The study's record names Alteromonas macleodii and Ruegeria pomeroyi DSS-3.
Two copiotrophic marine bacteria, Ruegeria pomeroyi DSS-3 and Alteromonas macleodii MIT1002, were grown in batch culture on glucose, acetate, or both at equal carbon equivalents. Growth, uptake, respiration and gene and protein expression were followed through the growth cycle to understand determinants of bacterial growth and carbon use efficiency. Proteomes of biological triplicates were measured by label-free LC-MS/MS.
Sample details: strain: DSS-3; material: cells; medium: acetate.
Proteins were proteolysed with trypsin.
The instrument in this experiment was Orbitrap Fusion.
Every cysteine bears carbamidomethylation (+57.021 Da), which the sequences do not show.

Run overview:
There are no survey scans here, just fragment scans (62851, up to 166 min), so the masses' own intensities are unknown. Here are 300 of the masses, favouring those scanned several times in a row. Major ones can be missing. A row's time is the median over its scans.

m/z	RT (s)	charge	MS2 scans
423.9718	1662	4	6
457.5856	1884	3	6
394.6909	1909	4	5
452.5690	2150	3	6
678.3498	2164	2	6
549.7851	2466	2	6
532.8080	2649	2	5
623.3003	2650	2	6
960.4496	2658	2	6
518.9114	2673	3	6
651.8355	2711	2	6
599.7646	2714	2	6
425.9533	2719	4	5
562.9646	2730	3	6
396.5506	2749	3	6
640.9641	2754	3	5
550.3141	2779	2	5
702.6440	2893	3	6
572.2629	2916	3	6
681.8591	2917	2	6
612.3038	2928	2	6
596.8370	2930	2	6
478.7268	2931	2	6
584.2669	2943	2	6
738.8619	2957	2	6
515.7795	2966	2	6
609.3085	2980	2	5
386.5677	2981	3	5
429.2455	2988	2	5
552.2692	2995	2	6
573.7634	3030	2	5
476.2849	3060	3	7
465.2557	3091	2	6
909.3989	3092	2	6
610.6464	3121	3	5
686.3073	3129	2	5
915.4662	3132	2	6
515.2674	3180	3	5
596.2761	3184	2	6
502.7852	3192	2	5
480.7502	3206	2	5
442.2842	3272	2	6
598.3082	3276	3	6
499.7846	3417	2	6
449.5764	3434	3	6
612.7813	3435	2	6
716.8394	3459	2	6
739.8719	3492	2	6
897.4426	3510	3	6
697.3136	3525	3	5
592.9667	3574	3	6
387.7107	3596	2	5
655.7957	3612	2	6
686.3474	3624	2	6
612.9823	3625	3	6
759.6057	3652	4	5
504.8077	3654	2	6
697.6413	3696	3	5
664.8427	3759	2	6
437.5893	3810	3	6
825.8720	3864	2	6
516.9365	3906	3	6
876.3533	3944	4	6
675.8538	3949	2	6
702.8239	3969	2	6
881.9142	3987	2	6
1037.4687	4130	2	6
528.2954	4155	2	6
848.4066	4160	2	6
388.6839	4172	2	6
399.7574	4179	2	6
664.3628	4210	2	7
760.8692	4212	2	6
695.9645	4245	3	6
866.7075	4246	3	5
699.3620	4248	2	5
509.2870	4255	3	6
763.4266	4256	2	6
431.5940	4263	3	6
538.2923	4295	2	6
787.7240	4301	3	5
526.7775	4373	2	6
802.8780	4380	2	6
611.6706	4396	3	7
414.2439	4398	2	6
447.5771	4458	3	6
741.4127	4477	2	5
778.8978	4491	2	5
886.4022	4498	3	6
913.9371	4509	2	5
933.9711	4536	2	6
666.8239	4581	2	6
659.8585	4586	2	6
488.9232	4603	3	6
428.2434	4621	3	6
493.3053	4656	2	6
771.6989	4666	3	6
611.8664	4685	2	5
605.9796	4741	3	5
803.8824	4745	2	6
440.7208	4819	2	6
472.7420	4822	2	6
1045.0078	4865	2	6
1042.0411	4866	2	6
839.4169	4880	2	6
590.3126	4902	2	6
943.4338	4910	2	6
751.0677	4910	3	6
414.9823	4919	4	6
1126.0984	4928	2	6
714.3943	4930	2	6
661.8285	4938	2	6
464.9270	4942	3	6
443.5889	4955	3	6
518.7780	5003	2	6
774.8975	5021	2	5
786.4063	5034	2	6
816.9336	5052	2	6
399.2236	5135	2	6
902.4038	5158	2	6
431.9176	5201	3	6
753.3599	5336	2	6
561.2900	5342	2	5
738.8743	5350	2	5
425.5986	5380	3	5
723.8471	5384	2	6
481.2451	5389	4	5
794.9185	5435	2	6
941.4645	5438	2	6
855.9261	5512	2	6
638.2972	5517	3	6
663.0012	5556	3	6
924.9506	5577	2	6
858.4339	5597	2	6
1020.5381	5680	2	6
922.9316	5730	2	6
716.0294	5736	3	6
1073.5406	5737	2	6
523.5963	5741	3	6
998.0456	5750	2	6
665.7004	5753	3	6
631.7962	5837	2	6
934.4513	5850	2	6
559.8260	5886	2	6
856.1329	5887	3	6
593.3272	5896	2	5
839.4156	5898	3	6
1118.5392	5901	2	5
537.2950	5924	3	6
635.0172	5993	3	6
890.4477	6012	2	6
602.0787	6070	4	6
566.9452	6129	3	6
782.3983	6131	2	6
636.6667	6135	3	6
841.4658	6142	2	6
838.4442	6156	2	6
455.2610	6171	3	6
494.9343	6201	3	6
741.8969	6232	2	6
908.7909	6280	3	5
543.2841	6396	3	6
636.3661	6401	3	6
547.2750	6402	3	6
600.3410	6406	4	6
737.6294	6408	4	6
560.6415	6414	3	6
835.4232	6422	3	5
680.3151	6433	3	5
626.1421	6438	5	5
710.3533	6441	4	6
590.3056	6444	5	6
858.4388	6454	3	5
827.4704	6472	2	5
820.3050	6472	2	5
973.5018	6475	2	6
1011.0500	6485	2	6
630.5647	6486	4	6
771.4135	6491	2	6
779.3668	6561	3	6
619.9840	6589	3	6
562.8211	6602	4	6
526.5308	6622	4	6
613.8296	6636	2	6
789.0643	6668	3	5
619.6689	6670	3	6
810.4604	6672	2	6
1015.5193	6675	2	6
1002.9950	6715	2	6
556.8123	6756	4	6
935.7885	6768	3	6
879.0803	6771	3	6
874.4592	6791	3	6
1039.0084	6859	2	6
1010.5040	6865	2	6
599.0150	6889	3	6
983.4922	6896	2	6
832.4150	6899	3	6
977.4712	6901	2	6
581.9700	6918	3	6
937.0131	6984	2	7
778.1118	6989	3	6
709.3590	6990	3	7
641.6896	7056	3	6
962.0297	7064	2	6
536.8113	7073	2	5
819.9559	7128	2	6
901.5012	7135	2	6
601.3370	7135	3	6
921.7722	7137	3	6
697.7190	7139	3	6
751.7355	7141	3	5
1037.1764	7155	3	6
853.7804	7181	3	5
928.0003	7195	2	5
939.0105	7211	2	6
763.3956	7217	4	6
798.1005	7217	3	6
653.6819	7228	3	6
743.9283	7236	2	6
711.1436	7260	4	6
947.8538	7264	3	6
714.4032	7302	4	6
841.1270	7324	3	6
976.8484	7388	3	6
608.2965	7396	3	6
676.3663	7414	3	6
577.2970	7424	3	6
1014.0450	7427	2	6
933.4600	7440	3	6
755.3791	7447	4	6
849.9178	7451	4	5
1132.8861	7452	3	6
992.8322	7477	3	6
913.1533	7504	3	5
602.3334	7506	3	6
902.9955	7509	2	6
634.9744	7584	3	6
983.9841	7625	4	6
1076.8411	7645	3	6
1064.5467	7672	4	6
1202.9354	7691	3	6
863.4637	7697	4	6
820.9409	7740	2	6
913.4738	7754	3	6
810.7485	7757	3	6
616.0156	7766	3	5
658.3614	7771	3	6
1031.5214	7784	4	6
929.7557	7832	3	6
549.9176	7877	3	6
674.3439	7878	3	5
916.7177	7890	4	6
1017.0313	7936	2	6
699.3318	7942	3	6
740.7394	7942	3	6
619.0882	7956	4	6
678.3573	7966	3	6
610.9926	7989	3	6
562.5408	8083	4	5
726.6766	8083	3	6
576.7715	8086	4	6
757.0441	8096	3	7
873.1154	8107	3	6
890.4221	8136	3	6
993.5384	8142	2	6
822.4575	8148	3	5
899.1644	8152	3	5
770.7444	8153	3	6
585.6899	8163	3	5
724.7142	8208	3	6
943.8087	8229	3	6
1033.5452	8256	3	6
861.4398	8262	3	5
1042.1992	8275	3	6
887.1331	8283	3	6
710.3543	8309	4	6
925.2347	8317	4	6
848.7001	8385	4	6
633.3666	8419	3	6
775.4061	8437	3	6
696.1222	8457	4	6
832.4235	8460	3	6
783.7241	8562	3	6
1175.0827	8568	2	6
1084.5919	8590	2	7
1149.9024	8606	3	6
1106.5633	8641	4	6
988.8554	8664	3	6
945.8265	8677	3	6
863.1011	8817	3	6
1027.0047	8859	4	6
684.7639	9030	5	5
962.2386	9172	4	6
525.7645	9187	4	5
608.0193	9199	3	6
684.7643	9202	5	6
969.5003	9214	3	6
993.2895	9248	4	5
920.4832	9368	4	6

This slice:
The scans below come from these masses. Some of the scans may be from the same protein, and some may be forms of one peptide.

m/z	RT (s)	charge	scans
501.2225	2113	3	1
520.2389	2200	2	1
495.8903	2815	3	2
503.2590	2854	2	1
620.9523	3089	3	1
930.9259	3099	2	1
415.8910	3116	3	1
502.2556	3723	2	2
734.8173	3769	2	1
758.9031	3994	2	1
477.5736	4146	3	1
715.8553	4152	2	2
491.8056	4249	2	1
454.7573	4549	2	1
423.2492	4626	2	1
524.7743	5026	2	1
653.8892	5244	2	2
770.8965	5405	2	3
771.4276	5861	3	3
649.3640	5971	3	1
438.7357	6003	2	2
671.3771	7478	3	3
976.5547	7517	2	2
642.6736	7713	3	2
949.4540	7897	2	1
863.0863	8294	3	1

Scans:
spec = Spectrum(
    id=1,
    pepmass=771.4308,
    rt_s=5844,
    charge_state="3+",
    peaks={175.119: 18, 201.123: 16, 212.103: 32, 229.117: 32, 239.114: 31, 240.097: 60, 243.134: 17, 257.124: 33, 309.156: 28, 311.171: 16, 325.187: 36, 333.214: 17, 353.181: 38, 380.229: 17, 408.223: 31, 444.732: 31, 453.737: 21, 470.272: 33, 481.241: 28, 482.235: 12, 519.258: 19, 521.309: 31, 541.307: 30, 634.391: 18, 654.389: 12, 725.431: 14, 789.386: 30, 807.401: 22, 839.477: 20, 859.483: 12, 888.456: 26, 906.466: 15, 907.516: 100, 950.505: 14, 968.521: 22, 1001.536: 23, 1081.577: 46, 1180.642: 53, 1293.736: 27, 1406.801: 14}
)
Top hit: QQIEPPNVLIVNQNALAHSVK (0.99)
From: Transcriptional regulator, LysR family (SPO3779, Q5LLY6)
Peak identities:
internal PN	212.103
b2-18	239.114
b2-17	240.097
internal IE	243.134
b2	257.124
internal PPN	309.156
internal PNV	311.171
y3	333.214
b3-17	353.181
internal PPNV	408.223
y4	470.272
b4-18	481.241
internal PPNVL	521.309
y5	541.307
internal PPNVLI	634.391
y6	654.389
y7	725.431
b7-18	789.386
b7	807.401
y8	839.477
b8-18	888.456
b8	906.466
y17(2+)	907.516
y9-17	950.505
b9-18	1001.536
y10	1081.577
y11	1180.642
y12	1293.736
y13	1406.801

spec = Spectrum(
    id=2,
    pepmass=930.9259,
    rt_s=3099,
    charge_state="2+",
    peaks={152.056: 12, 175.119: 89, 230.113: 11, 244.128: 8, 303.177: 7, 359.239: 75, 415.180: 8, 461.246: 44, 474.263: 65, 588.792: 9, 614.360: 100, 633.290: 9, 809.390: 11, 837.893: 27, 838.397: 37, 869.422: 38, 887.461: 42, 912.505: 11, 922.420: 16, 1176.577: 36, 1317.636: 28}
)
Top hit: ADKGGDGYLDHVGDAQSR (0.90)
From: Glucose-6-phosphate 1-dehydrogenase (zwf-2, Q5LP19)
Peak identities:
y1	175.119
y4	461.246
y6	633.290
y16(2+)	837.893
y16(2+) 13C	838.397
y8	869.422
precursor-17(2+)	922.420

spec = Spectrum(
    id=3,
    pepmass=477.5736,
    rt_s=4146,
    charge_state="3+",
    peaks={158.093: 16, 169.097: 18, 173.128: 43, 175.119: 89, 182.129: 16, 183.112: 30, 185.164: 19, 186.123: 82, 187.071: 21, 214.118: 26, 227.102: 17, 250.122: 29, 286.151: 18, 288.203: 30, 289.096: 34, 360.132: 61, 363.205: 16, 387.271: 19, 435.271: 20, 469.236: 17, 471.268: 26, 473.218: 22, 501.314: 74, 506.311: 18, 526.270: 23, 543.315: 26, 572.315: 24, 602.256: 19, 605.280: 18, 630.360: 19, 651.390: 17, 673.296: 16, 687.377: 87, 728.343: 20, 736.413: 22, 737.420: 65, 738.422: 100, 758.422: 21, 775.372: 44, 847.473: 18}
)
Top hit: CQAIEAAGENVIR (0.99)
From: Transcriptional regulator, LysR family (SPO3779, Q5LLY6)
Peak identities:
y1-17	158.093
y1	175.119
y2	288.203
b2	289.096
b3	360.132
y3	387.271
b4	473.218
y4	501.314
b5	602.256
y5	630.360
b6	673.296
y6	687.377
y7	758.422

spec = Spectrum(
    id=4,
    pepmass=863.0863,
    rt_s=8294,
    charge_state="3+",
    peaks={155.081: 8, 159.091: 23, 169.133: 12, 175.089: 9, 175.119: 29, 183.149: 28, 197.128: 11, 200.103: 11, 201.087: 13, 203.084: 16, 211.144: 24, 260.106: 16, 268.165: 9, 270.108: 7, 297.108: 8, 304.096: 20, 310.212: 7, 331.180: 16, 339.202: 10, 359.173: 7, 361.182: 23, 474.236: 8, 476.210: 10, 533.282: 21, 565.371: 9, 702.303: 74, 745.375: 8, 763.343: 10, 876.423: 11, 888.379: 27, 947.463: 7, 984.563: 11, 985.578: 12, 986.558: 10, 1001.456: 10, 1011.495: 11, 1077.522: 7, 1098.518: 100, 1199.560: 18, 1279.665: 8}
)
Top hit: MAGVFDAALAEAQLTPLWPEDADR (0.99)
From: Aspartate racemase (SPOA0062, Q5LLG5)
Peak identities:
Imm-W	159.091
a2	175.089
y1	175.119
internal PL-28	183.149
internal AQ	200.103
internal AE	201.087
b2	203.084
internal PL	211.144
b3	260.106
a4	331.180
b4	359.173
y3	361.182
y4	476.210
y6	702.303
b8	763.343
b9	876.423
y7	888.379
b10	947.463
y8	1001.456
y9	1098.518
y10	1199.560

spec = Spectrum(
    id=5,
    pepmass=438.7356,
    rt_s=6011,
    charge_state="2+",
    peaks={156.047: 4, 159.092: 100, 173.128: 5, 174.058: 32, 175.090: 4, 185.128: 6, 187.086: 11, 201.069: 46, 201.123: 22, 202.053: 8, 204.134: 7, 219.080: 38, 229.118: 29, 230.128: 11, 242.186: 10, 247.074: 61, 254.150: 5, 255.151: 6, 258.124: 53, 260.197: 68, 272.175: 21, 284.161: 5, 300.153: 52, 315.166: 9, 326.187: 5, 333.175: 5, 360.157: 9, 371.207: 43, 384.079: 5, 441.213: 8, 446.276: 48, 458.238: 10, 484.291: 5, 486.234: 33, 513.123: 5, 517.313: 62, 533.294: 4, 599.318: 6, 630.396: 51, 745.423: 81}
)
Top hit: MDIAWLK (0.99)
From: Transcriptional regulator, LysR family (SPO3779, Q5LLY6)
Peak identities:
Imm-W	159.092
internal IA	185.128
internal DI-28	201.123
a2	219.080
internal DI	229.118
internal AW-28	230.128
y2-18	242.186
b2	247.074
internal AW	258.124
y2	260.197
internal DIA	300.153
b3	360.157
internal IAW	371.207
y3	446.276
internal IAWL	484.291
internal DIAW	486.234
y4	517.313
y5	630.396
y6	745.423

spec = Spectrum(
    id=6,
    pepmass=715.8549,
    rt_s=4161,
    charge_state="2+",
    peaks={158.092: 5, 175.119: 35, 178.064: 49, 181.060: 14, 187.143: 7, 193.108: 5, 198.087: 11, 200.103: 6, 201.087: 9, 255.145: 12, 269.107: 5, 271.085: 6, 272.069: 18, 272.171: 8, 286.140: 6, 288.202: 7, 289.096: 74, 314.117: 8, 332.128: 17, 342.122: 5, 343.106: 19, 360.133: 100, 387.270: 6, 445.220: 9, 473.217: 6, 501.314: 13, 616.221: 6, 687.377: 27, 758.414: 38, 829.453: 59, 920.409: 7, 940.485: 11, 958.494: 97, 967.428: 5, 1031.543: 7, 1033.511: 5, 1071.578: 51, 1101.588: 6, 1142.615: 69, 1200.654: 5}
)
Same neutral mass as scan 3, in a different charge state and at about the same time. The peaks in common include scan 3's b3, b4, y1, y2, y3, y4, y6 and y7.
Top hit: CQAIEAAGENVIR (0.99)
From: Transcriptional regulator, LysR family (SPO3779, Q5LLY6)
Peak identities:
y1-17	158.092
y1	175.119
internal QA	200.103
internal EA	201.087
b2-18	271.085
b2-17	272.069
y2	288.202
b2	289.096
b3-18	342.122
b3-17	343.106
b3	360.133
y3	387.270
a4	445.220
b4	473.217
y4	501.314
y6	687.377
y7	758.414
y8	829.453
y9-18	940.485
y9	958.494
y10	1071.578
y11	1142.615

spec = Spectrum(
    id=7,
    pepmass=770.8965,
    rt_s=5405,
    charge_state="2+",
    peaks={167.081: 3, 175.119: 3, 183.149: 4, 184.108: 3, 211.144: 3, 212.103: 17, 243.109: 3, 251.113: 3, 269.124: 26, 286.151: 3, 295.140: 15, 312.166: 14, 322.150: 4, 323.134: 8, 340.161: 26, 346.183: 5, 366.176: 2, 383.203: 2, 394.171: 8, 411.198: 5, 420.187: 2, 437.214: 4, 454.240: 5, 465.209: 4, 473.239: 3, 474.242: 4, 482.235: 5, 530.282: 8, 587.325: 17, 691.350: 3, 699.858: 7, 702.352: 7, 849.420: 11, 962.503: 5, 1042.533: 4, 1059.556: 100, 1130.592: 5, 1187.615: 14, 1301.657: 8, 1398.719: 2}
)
Top hit: AAPNGAPLFDLQGNR (0.99)
From: Transcriptional regulator, LysR family (SPO3779, Q5LLY6)
Peak identities:
y1	175.119
internal PL-28	183.149
internal PN-28	184.108
internal PL	211.144
internal PN	212.103
internal NGA	243.109
internal PNG	269.124
internal APNG	340.161
y3	346.183
a5	383.203
b5-17	394.171
b5	411.198
internal PNGAP	437.214
a6	454.240
b6-17	465.209
y8-17(2+)	473.239
y4	474.242
b6	482.235
y9(2+)	530.282
y5	587.325
y13-17(2+)	691.350
y13(2+)	699.858
y6	702.352
y7	849.420
y8	962.503
y9-17	1042.533
y9	1059.556
y10	1130.592
y11	1187.615
y12	1301.657
y13	1398.719

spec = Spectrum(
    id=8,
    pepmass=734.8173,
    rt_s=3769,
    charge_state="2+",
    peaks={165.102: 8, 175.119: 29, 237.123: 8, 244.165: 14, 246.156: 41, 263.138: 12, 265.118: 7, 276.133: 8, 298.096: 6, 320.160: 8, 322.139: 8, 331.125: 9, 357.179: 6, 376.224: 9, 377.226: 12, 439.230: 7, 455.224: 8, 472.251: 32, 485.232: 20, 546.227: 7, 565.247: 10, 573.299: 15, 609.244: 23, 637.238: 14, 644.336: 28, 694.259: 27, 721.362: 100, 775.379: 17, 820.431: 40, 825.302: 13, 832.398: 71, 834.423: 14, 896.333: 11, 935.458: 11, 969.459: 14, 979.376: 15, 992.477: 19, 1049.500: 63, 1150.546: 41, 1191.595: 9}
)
Top hit: [Gln->pyro-Glu]-QLDCHGMATPEAR (0.99)
From: Glucose-6-phosphate 1-dehydrogenase (zwf-2, Q5LP19)
Peak identities:
y1	175.119
y2	246.156
internal CH	298.096
b3-18	322.139
y4-17	455.224
y4	472.251
y9(2+)	485.232
y10(2+)	565.247
y5	573.299
a5	609.244
b5	637.238
y6	644.336
b6	694.259
y7	775.379
b7	825.302
y8	832.398
b8	896.333
y9	969.459
b9-18	979.376
Another precursor seems to contribute: VGYTGGDVPNATYR, charge 2, m/z 735.35; its peaks: b3 320.160, y3 439.230, y6 721.362, y7 820.431, y8 935.458, y9 992.477, y10 1049.500, y11 1150.546

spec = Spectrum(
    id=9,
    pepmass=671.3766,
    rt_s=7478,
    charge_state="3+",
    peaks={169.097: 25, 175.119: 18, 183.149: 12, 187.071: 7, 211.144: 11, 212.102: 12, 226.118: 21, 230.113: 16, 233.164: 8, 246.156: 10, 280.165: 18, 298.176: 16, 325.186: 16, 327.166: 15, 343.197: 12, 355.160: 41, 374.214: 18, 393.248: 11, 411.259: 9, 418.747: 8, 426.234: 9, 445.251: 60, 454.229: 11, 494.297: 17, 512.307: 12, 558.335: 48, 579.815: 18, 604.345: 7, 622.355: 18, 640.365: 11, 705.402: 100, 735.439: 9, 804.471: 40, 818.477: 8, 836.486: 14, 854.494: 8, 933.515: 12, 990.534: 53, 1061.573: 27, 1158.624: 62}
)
Top hit: QTLPLSLTPAGEVFLAQAR (0.99)
From: Transcriptional regulator, LysR family (SPO3779, Q5LLY6)
Peak identities:
internal PA	169.097
y1	175.119
internal LP-28	183.149
internal GE	187.071
internal LP	211.144
b2-18	212.102
internal PAG	226.118
b2	230.113
y2	246.156
internal PLS-18	280.165
internal PLS	298.176
b3-18	325.186
internal TPAG	327.166
b3	343.197
internal PAGE	355.160
y3	374.214
internal LPLS	411.259
y4	445.251
internal PAGEV	454.229
internal PLSLT	512.307
y5	558.335
y11(2+)	579.815
b6-18	622.355
b6	640.365
y6	705.402
b7-18	735.439
y7	804.471
b8-18	836.486
b8	854.494
y8	933.515
y9	990.534
y10	1061.573
y11	1158.624

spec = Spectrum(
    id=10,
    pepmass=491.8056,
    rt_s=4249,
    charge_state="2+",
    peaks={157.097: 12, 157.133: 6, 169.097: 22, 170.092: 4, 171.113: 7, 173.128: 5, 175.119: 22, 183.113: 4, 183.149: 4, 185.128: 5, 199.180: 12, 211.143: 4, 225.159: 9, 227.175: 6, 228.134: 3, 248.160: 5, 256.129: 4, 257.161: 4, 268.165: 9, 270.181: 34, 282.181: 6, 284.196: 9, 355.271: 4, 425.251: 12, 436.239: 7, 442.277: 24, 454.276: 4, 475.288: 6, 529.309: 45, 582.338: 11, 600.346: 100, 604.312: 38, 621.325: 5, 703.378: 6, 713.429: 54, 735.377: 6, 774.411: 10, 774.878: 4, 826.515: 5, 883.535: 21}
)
Top hit: VGLLASPAVR (0.99)
From: Aspartate racemase (SPOA0062, Q5LLG5)
Peak identities:
b2	157.097
internal LA-28	157.133
internal PA	169.097
internal GL	171.113
y1	175.119
internal LA	185.128
internal LL-28	199.180
internal LL	227.175
internal ASP	256.129
y2-17	257.161
internal PAV	268.165
b3	270.181
internal GLL	284.196
y4-17	425.251
y4	442.277
y5	529.309
y6-18	582.338
y6	600.346
y7	713.429
y8	826.515
y9	883.535

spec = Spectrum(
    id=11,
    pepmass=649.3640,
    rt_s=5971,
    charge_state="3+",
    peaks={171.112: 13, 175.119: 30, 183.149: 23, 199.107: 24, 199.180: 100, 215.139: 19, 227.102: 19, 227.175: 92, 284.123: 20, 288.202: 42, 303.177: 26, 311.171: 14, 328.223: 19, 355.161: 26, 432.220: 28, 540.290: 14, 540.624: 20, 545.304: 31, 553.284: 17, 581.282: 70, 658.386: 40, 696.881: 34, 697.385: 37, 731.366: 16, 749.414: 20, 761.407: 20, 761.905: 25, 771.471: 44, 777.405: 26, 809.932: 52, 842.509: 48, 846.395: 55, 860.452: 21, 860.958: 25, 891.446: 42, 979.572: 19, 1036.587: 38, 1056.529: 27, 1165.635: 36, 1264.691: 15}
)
Top hit: ILTPEGAVEGHALLIEAGR (0.99)
From: N-acetylglucosamine-6-phosphate deacetylase (nagA, Q5LSC4)
Peak identities:
internal AV	171.112
y1	175.119
internal TP	199.107
a2	199.180
internal LT	215.139
internal PE	227.102
b2	227.175
internal PEG	284.123
y3	303.177
b3	328.223
internal PEGA	355.161
y4	432.220
y16(3+)	540.290
y16(3+) 13C	540.624
y5	545.304
y6	658.386
y14(2+)	696.881
y14(2+) 13C	697.385
y15(2+)	761.407
y15(2+) 13C	761.905
y7	771.471
y16(2+)	809.932
y8	842.509
y17(2+)	860.452
y17(2+) 13C	860.958
y9	979.572
y10	1036.587
y11	1165.635
y12	1264.691

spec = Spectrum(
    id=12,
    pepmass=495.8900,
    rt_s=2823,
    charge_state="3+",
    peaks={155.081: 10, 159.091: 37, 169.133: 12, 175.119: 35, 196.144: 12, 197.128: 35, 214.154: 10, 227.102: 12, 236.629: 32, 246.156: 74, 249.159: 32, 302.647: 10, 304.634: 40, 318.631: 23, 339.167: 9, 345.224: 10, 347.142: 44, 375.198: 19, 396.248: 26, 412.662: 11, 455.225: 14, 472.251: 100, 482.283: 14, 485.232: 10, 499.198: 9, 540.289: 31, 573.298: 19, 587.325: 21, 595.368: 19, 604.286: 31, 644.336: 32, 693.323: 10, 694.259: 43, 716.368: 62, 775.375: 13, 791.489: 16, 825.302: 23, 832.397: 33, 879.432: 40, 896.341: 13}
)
Relative to scan 8, the neutral mass is about 17.03 Da heavier. Shared peaks include scan 8's y1, y2, y4, y5, y6, y7, y8 and y9(2+).
Top hit: QLDCHGMATPEAR (0.99)
From: Glucose-6-phosphate 1-dehydrogenase (zwf-2, Q5LP19)
Peak identities:
y1	175.119
a2	214.154
internal PE	227.102
y4(2+)	236.629
y2	246.156
b5-18(2+)	318.631
b3-18	339.167
b6-18(2+)	347.142
y3	375.198
b7-18(2+)	412.662
y4-17	455.225
y4	472.251
y9(2+)	485.232
b4-18	499.198
y5	573.298
y6	644.336
b6-17	694.259
y7	775.375
b7-17	825.302
y8	832.397
b8-17	896.341
Another precursor seems to contribute: IYENQLGR, charge 2, m/z 496.76; its peaks: y3 345.224, y5 587.325, y6 716.368, y7 879.432

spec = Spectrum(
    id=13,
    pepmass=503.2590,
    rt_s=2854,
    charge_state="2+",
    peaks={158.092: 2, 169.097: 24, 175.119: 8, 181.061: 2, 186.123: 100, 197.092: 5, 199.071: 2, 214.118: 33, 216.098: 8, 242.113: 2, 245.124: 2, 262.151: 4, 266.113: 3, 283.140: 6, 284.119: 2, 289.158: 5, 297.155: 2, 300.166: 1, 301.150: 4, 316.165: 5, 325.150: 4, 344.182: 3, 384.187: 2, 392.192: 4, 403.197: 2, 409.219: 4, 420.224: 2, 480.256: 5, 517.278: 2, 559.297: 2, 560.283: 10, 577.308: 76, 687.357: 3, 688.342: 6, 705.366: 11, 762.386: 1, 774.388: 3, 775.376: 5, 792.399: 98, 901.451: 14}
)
Top hit: NVSQPAFSR (0.99)
From: Transcriptional regulator, LysR family (SPO3779, Q5LLY6)
Peak identities:
y1-17	158.092
internal PA	169.097
y1	175.119
a2	186.123
b2-17	197.092
b2	214.118
internal SQ	216.098
y2-17	245.124
y2	262.151
b3-18	283.140
y5(2+)	289.158
internal QPA	297.155
b3	301.150
internal PAF	316.165
y6-18(2+)	344.182
internal SQPA	384.187
y3-17	392.192
internal PAFS	403.197
y3	409.219
y4	480.256
y5-18	559.297
y5-17	560.283
y5	577.308
y6-18	687.357
y6-17	688.342
y6	705.366
y7-18	774.388
y7-17	775.376
y7	792.399

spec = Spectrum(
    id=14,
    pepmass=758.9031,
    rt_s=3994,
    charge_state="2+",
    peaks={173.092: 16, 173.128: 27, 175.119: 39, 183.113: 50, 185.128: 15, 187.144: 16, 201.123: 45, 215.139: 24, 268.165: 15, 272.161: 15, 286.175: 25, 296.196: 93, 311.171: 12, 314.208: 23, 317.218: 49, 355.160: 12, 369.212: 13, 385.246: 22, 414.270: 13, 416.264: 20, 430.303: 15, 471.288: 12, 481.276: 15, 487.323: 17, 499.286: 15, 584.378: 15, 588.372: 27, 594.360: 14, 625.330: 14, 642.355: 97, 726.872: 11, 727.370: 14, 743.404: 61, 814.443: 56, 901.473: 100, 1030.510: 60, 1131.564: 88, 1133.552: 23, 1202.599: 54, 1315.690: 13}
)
Top hit: VTLATESATPEQIR with an M+1 precursor (0.99)
From: N-acetylglucosamine-6-phosphate deacetylase (nagA, Q5LSC4)
Peak identities:
internal AT	173.092
a2	173.128
y1	175.119
b2-18	183.113
internal LA	185.128
internal TL-28	187.144
b2	201.123
internal TL	215.139
internal TLA-18	268.165
internal TLA	286.175
b3-18	296.196
b3	314.208
internal PEQ	355.160
b4	385.246
y3	416.264
y5-17	625.330
y5	642.355
y6	743.404
y7	814.443
y8	901.473
y9	1030.510
y10	1131.564
y11	1202.599
y12	1315.690

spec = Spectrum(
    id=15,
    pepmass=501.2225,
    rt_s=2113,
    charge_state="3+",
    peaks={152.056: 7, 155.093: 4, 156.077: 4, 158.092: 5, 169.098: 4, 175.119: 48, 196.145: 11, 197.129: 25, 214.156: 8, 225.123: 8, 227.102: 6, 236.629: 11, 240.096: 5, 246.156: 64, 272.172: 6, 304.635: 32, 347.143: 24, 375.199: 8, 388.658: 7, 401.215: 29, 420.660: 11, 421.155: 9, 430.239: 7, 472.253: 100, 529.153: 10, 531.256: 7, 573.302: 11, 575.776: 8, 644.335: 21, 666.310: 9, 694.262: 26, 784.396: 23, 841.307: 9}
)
Relative to scan 12, this peptide measures about 16.00 Da heavier. The peaks in common include scan 12's y1, y2, y3, y4, y4(2+), y5 and y6.
Top hit: QLDCHGM[Oxidation]ATPEAR (0.99)
From: Glucose-6-phosphate 1-dehydrogenase (zwf-2, Q5LP19)
Peak identities:
y1-17	158.092
y1	175.119
a2	214.156
b2-17	225.123
internal PE	227.102
y4(2+)	236.629
y2	246.156
b6-18(2+)	347.143
y3	375.199
b7-18(2+)	420.660
b7-17(2+)	421.155
y4	472.253
y5	573.302
y6	644.335
b6-17	694.262
y8-64	784.396
b7-17	841.307

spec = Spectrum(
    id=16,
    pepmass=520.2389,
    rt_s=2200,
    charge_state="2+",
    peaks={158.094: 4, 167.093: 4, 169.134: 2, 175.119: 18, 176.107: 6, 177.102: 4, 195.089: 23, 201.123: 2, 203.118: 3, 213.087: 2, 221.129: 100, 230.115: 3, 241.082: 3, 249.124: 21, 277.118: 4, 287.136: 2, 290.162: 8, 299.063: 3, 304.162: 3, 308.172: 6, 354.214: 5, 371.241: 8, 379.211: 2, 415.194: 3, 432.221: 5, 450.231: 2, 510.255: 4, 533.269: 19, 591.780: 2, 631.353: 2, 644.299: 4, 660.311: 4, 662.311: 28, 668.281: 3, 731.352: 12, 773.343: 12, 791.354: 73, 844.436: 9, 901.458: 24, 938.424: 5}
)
Top hit: TFEETQER (0.99)
From: Transcriptional regulator, LysR family (SPO3779, Q5LLY6)
Peak identities:
y1-17	158.094
y1	175.119
a2	221.129
internal TQ	230.115
b2	249.124
internal FE	277.118
y2-17	287.136
y2	304.162
y3-17	415.194
y3	432.221
y4	533.269
y5-18	644.299
y5	662.311
y6-18	773.343
y6	791.354
y7	938.424

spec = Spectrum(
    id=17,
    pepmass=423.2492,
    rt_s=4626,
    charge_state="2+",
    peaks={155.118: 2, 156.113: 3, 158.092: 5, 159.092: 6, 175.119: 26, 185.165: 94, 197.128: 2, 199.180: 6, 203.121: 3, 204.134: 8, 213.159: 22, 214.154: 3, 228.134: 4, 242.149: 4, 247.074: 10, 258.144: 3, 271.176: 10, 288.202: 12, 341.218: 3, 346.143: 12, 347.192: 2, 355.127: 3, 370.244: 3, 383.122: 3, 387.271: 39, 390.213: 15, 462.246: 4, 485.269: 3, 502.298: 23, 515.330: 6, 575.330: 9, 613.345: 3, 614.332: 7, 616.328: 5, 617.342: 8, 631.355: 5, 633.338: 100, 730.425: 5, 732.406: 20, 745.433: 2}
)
Top hit: LVMDVIR (0.99)
From: Glucose-6-phosphate 1-dehydrogenase (zwf-2, Q5LP19)
Peak identities:
y1-17	158.092
y1	175.119
a2	185.165
b2	213.159
internal MD	247.074
y2-17	271.176
y2	288.202
internal VMD	346.143
y3-17	370.244
y3	387.271
y4-17	485.269
y4	502.298
y5	633.338
y6	732.406

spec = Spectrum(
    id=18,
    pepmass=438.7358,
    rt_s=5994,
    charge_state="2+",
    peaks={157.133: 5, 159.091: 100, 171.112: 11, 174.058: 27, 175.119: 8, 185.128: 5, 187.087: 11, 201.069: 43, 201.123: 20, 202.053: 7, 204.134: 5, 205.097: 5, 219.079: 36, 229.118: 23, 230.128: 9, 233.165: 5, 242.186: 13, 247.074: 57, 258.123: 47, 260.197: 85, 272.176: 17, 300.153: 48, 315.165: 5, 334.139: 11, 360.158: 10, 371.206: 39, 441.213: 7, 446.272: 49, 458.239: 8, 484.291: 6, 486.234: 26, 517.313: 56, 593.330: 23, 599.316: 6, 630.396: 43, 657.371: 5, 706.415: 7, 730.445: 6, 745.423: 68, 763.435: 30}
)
Same precursor as scan 5 and at about the same time. Recurring here: scan 5's b2, b3, y2, y3, y4, y5 and y6.
Top hit: MDIAWLK (0.99)
From: Transcriptional regulator, LysR family (SPO3779, Q5LLY6)
Peak identities:
internal IA-28	157.133
Imm-W	159.091
internal IA	185.128
internal DI-28	201.123
a2	219.079
internal DI	229.118
internal AW-28	230.128
y2-18	242.186
b2	247.074
internal AW	258.123
y2	260.197
internal DIA	300.153
b3	360.158
internal IAW	371.206
y3	446.272
internal IAWL	484.291
internal DIAW	486.234
y4	517.313
y5	630.396
y6	745.423

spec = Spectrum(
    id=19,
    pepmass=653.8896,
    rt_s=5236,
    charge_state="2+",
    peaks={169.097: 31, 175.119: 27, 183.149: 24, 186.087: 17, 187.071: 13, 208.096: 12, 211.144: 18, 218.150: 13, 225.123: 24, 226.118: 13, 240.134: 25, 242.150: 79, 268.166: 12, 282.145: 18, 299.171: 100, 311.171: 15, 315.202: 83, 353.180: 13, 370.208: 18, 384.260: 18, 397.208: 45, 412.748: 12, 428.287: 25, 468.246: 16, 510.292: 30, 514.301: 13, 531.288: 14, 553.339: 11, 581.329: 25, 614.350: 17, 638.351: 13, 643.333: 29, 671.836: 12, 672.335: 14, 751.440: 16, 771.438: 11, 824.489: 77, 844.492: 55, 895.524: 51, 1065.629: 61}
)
Top hit: IQGIAPLGEIPAK (0.99)
From: N-acetylglucosamine-6-phosphate deacetylase (nagA, Q5LSC4)
Peak identities:
internal AP	169.097
internal PL-28	183.149
internal QG	186.087
internal GE	187.071
internal PL	211.144
y2	218.150
b2-17	225.123
b2	242.150
internal PLG	268.166
b3-17	282.145
b3	299.171
y3	315.202
internal QGIA	370.208
internal PLGE	397.208
y8(2+)	412.748
y4	428.287
internal PLGEI	510.292
y6	614.350
y8	824.489
y9	895.524
y11	1065.629

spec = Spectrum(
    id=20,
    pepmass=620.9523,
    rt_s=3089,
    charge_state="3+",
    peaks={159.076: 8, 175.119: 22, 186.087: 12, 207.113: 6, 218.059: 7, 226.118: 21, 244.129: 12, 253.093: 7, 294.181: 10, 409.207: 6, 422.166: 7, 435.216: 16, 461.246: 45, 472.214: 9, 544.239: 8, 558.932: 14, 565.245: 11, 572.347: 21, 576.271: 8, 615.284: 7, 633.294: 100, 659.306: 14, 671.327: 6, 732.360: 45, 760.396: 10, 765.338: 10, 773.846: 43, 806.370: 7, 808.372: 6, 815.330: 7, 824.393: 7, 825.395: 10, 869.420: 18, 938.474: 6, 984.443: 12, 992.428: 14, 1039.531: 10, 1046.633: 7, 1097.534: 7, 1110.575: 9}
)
The same neutral mass as scan 2, in a different charge state and at about the same time. Shared peaks include that scan's y1, y4, y6 and y8.
Top hit: ADKGGDGYLDHVGDAQSR (0.99)
From: Glucose-6-phosphate 1-dehydrogenase (zwf-2, Q5LP19)
Peak identities:
a2	159.076
y1	175.119
internal DK	244.129
internal DH	253.093
y8(2+)	435.216
y4	461.246
b6	544.239
y16(3+)	558.932
b11(2+)	565.245
y5	576.271
precursor-17(3+)	615.284
y6	633.294
y12(2+)	659.306
y7	732.360
y15-17(2+)	765.338
y15(2+)	773.846
y8	869.420
y9	984.443
b10	992.428
y10	1097.534

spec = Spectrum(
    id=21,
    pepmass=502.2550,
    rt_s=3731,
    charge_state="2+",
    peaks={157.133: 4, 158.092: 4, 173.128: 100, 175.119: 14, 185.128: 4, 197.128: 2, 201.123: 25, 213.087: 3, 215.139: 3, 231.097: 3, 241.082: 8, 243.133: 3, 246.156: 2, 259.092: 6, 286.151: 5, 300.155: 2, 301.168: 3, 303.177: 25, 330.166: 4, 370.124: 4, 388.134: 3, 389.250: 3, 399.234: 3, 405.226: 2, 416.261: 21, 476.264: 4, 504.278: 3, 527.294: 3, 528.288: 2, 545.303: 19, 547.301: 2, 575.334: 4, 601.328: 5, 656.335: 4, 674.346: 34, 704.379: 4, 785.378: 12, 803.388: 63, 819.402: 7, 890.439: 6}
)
Top hit: SLEEEIGAR (0.99)
From: Transcriptional regulator, LysR family (SPO3779, Q5LLY6)
Peak identities:
y1-17	158.092
a2	173.128
y1	175.119
b2	201.123
internal LE-28	215.139
internal EE-28	231.097
internal EE-18	241.082
internal LE	243.133
y2	246.156
internal EE	259.092
y3-17	286.151
internal EIG	300.155
y3	303.177
b3	330.166
internal EEE-18	370.124
internal EEE	388.134
y4-17	399.234
y4	416.261
y5-18	527.294
y5	545.303
y6-18	656.335
y6	674.346
y7-18	785.378
y7	803.388
Another precursor seems to contribute: AAPHGIVADAPDTIR, charge 3, m/z 501.94; its peaks: y3 389.250, y4 504.278, b6 547.301, y5 601.328

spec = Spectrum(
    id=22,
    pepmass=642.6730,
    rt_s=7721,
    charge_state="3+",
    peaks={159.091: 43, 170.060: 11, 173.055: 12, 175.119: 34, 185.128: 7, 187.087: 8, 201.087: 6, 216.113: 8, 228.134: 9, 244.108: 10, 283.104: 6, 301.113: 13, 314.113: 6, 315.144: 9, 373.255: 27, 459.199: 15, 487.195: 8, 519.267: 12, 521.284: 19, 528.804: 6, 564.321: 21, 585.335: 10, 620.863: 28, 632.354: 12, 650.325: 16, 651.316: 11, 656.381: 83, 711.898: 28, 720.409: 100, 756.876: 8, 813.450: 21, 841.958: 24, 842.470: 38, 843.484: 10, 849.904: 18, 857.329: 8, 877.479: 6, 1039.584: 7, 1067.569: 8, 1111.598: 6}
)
Top hit: GDAGWQALAAMLRPDVVR (0.99)
From: Glucose-6-phosphate 1-dehydrogenase (zwf-2, Q5LP19)
Peak identities:
Imm-W	159.091
b2	173.055
y1	175.119
internal AL	185.128
internal GW-28	216.113
internal GW	244.108
b4-18	283.104
b4	301.113
internal WQ	315.144
y3	373.255
a5	459.199
b5	487.195
y9(2+)	528.804
y10(2+)	564.321
y5	585.335
y11(2+)	620.863
y12(2+)	656.381
y13-17(2+)	711.898
y13(2+)	720.409
y14(2+)	813.450
y15(2+)	841.958
y16(2+)	877.479

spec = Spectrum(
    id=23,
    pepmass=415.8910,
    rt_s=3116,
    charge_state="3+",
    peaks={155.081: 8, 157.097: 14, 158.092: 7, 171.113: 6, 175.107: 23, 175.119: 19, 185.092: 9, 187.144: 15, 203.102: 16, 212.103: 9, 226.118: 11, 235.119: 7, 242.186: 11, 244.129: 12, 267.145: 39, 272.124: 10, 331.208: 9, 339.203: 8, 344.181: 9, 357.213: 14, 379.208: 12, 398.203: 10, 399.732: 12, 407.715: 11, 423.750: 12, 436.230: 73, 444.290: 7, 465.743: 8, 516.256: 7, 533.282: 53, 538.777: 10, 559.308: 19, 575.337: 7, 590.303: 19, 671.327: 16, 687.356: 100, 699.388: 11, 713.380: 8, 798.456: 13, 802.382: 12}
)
Top hit: TTIKDPGPGGFR (0.99)
From: Glucose-6-phosphate 1-dehydrogenase (zwf-2, Q5LP19)
Peak identities:
internal PG	155.081
y1-17	158.092
a2	175.107
y1	175.119
b2-18	185.092
b2	203.102
internal GPG	212.103
internal IK	242.186
internal KD	244.129
y5(2+)	267.145
y7(2+)	344.181
internal IKD	357.213
y3	379.208
internal KDPG	398.203
y4	436.230
y9(2+)	465.743
y5-17	516.256
y5	533.282
b5	559.308
y6	590.303
y7	687.356
b7	713.380
y8	802.382

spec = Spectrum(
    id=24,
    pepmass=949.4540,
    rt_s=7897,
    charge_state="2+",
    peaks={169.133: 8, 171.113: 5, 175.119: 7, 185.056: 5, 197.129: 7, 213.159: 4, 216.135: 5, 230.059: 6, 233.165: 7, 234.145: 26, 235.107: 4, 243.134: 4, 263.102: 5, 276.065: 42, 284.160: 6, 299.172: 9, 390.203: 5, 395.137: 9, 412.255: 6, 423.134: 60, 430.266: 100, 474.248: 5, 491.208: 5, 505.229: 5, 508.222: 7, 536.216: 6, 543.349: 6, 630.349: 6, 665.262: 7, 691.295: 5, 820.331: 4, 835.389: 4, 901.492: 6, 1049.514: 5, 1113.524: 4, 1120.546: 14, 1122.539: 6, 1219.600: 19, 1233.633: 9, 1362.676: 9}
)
Top hit: CDFIEIAEDDFIPVSK (0.90)
From: Transcriptional regulator, LysR family (SPO3779, Q5LLY6)
Peak identities:
internal PV-28	169.133
internal PV	197.129
y2-18	216.135
y2	234.145
internal DF-28	235.107
internal IE	243.134
internal DF	263.102
b2	276.065
internal PVS	284.160
internal FIE	390.203
a3	395.137
y4-18	412.255
b3	423.134
y4	430.266
internal DFIE	505.229
a4	508.222
b4	536.216
y5	543.349
b5	665.262
y9	1049.514
y10	1120.546
y11	1233.633
y12	1362.676

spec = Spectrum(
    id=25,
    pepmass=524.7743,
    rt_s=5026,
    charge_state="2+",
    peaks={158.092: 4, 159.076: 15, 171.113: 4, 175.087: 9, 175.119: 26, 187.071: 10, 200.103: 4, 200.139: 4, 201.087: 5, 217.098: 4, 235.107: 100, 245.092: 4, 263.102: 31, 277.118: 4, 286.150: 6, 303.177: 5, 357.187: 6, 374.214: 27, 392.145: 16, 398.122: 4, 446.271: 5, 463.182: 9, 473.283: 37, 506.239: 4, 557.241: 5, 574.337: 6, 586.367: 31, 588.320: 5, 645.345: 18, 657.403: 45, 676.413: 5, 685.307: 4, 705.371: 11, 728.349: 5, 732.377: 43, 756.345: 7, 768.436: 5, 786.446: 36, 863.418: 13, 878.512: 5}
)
Top hit: DFEALVAQR (0.99)
From: Transcriptional regulator, LysR family (SPO3779, Q5LLY6)
Peak identities:
y1-17	158.092
internal VA	171.113
y1	175.119
internal AQ	200.103
internal EA	201.087
a2	235.107
b2-18	245.092
b2	263.102
internal FE	277.118
y2-17	286.150
y2	303.177
y3-17	357.187
y3	374.214
b3	392.145
b4	463.182
y4	473.283
y5	586.367
y6	657.403
y7-18	768.436
y7	786.446
Another precursor seems to contribute: DAMSGWNLR, charge 2, m/z 525.24; its peaks: b2 187.071, y4 588.320, y5 645.345, y6 732.377, y7 863.418

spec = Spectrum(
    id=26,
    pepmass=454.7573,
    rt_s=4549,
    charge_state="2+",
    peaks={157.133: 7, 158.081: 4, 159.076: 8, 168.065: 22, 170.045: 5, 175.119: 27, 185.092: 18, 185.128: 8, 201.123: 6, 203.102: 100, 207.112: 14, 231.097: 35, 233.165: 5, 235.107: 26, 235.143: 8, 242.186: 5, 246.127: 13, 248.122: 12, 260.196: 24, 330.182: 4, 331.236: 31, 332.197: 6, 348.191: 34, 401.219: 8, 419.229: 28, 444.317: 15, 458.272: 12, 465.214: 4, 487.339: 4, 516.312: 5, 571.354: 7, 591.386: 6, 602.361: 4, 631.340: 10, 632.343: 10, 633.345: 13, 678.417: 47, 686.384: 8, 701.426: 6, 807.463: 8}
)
Top hit: TESFIALK (0.99)
From: Glucose-6-phosphate 1-dehydrogenase (zwf-2, Q5LP19)
Peak identities:
internal IA-28	157.133
internal IA	185.128
a2	203.102
internal SF-28	207.112
b2	231.097
internal SF	235.107
y2-18	242.186
y2	260.196
internal SFI-18	330.182
y3	331.236
internal FIA	332.197
internal SFI	348.191
internal SFIA	419.229
y4	444.317
y5	591.386
y6	678.417
y7	807.463

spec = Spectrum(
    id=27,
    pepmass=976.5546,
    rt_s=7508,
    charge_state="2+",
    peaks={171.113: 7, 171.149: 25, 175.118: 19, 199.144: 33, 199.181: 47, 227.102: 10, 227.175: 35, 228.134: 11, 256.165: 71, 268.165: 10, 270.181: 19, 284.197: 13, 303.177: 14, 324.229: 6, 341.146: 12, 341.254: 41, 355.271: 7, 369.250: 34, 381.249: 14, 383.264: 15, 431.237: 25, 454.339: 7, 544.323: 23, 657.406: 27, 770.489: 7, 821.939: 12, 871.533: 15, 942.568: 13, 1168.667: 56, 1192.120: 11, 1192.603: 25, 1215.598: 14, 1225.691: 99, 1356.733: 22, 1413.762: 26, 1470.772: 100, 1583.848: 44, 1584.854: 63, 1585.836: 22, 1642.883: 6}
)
Top hit: VVGILGGMGPEATILLQQR (0.99)
From: Aspartate racemase (SPOA0062, Q5LLG5)
Peak identities:
internal GI	171.113
a2	171.149
y1	175.118
b2	199.144
internal IL-28	199.181
internal PE	227.102
internal IL	227.175
internal LGG	228.134
b3	256.165
internal VGI	270.181
internal GIL	284.197
y2	303.177
a4	341.254
b4	369.250
internal VGIL	383.264
y3	431.237
y4	544.323
y5	657.406
y6	770.489
y7	871.533
y8	942.568
y10	1168.667
y11	1225.691
y12	1356.733
y13	1413.762
y14	1470.772
y15	1583.848
y15 13C	1584.854

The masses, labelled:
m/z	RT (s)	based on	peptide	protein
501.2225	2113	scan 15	QLDCHGM[Oxidation]ATPEAR	zwf-2
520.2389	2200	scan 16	TFEETQER	Transcriptional regulator, LysR family (Q5LLY6)
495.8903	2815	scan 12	QLDCHGMATPEAR	zwf-2
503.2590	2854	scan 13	NVSQPAFSR	Transcriptional regulator, LysR family (Q5LLY6)
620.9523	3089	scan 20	ADKGGDGYLDHVGDAQSR	zwf-2
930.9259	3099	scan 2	ADKGGDGYLDHVGDAQSR	zwf-2
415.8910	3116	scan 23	TTIKDPGPGGFR	zwf-2
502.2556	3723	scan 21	SLEEEIGAR	Transcriptional regulator, LysR family (Q5LLY6)
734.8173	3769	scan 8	[Gln->pyro-Glu]-QLDCHGMATPEAR	zwf-2
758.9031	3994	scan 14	VTLATESATPEQIR with an M+1 precursor	nagA
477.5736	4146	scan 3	CQAIEAAGENVIR	Transcriptional regulator, LysR family (Q5LLY6)
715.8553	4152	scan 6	CQAIEAAGENVIR	Transcriptional regulator, LysR family (Q5LLY6)
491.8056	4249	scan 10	VGLLASPAVR	Aspartate racemase (Q5LLG5)
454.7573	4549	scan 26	TESFIALK	zwf-2
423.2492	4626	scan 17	LVMDVIR	zwf-2
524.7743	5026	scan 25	DFEALVAQR	Transcriptional regulator, LysR family (Q5LLY6)
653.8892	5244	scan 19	IQGIAPLGEIPAK	nagA
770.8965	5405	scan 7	AAPNGAPLFDLQGNR	Transcriptional regulator, LysR family (Q5LLY6)
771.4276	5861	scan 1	QQIEPPNVLIVNQNALAHSVK	Transcriptional regulator, LysR family (Q5LLY6)
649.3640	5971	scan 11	ILTPEGAVEGHALLIEAGR	nagA
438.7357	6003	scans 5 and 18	MDIAWLK	Transcriptional regulator, LysR family (Q5LLY6)
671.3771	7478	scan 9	QTLPLSLTPAGEVFLAQAR	Transcriptional regulator, LysR family (Q5LLY6)
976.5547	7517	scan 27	VVGILGGMGPEATILLQQR	Aspartate racemase (Q5LLG5)
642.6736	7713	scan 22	GDAGWQALAAMLRPDVVR	zwf-2
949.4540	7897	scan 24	CDFIEIAEDDFIPVSK	Transcriptional regulator, LysR family (Q5LLY6)
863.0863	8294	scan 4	MAGVFDAALAEAQLTPLWPEDADR	Aspartate racemase (Q5LLG5)

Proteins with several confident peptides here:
- Scans 1, 3, 5, 6, 7, 9, 13, 16, 18, 21, 24 and 25: 10 peptides of Transcriptional regulator, LysR family (SPO3779, Q5LLY6). These scans cover residues 1-16, 26-34, 38-46, 51-69, 74-94, 164-194 and 219-239 of its 302 residues.
- Scans 2, 8, 12, 15, 17, 20, 22, 23 and 26: 6 peptides of Glucose-6-phosphate 1-dehydrogenase (zwf-2, Q5LP19). These scans cover residues 97-114, 131-143, 287-312, 377-388 and 415-421 of its 483 residues.
- Scans 4, 10 and 27: 3 peptides of Aspartate racemase (SPOA0062, Q5LLG5). These scans cover residues 5-23 and 124-157 of its 232 residues.
- Scans 11, 14 and 19: 3 peptides of N-acetylglucosamine-6-phosphate deacetylase (nagA, Q5LSC4). These scans cover residues 10-41 and 169-182 of its 381 residues.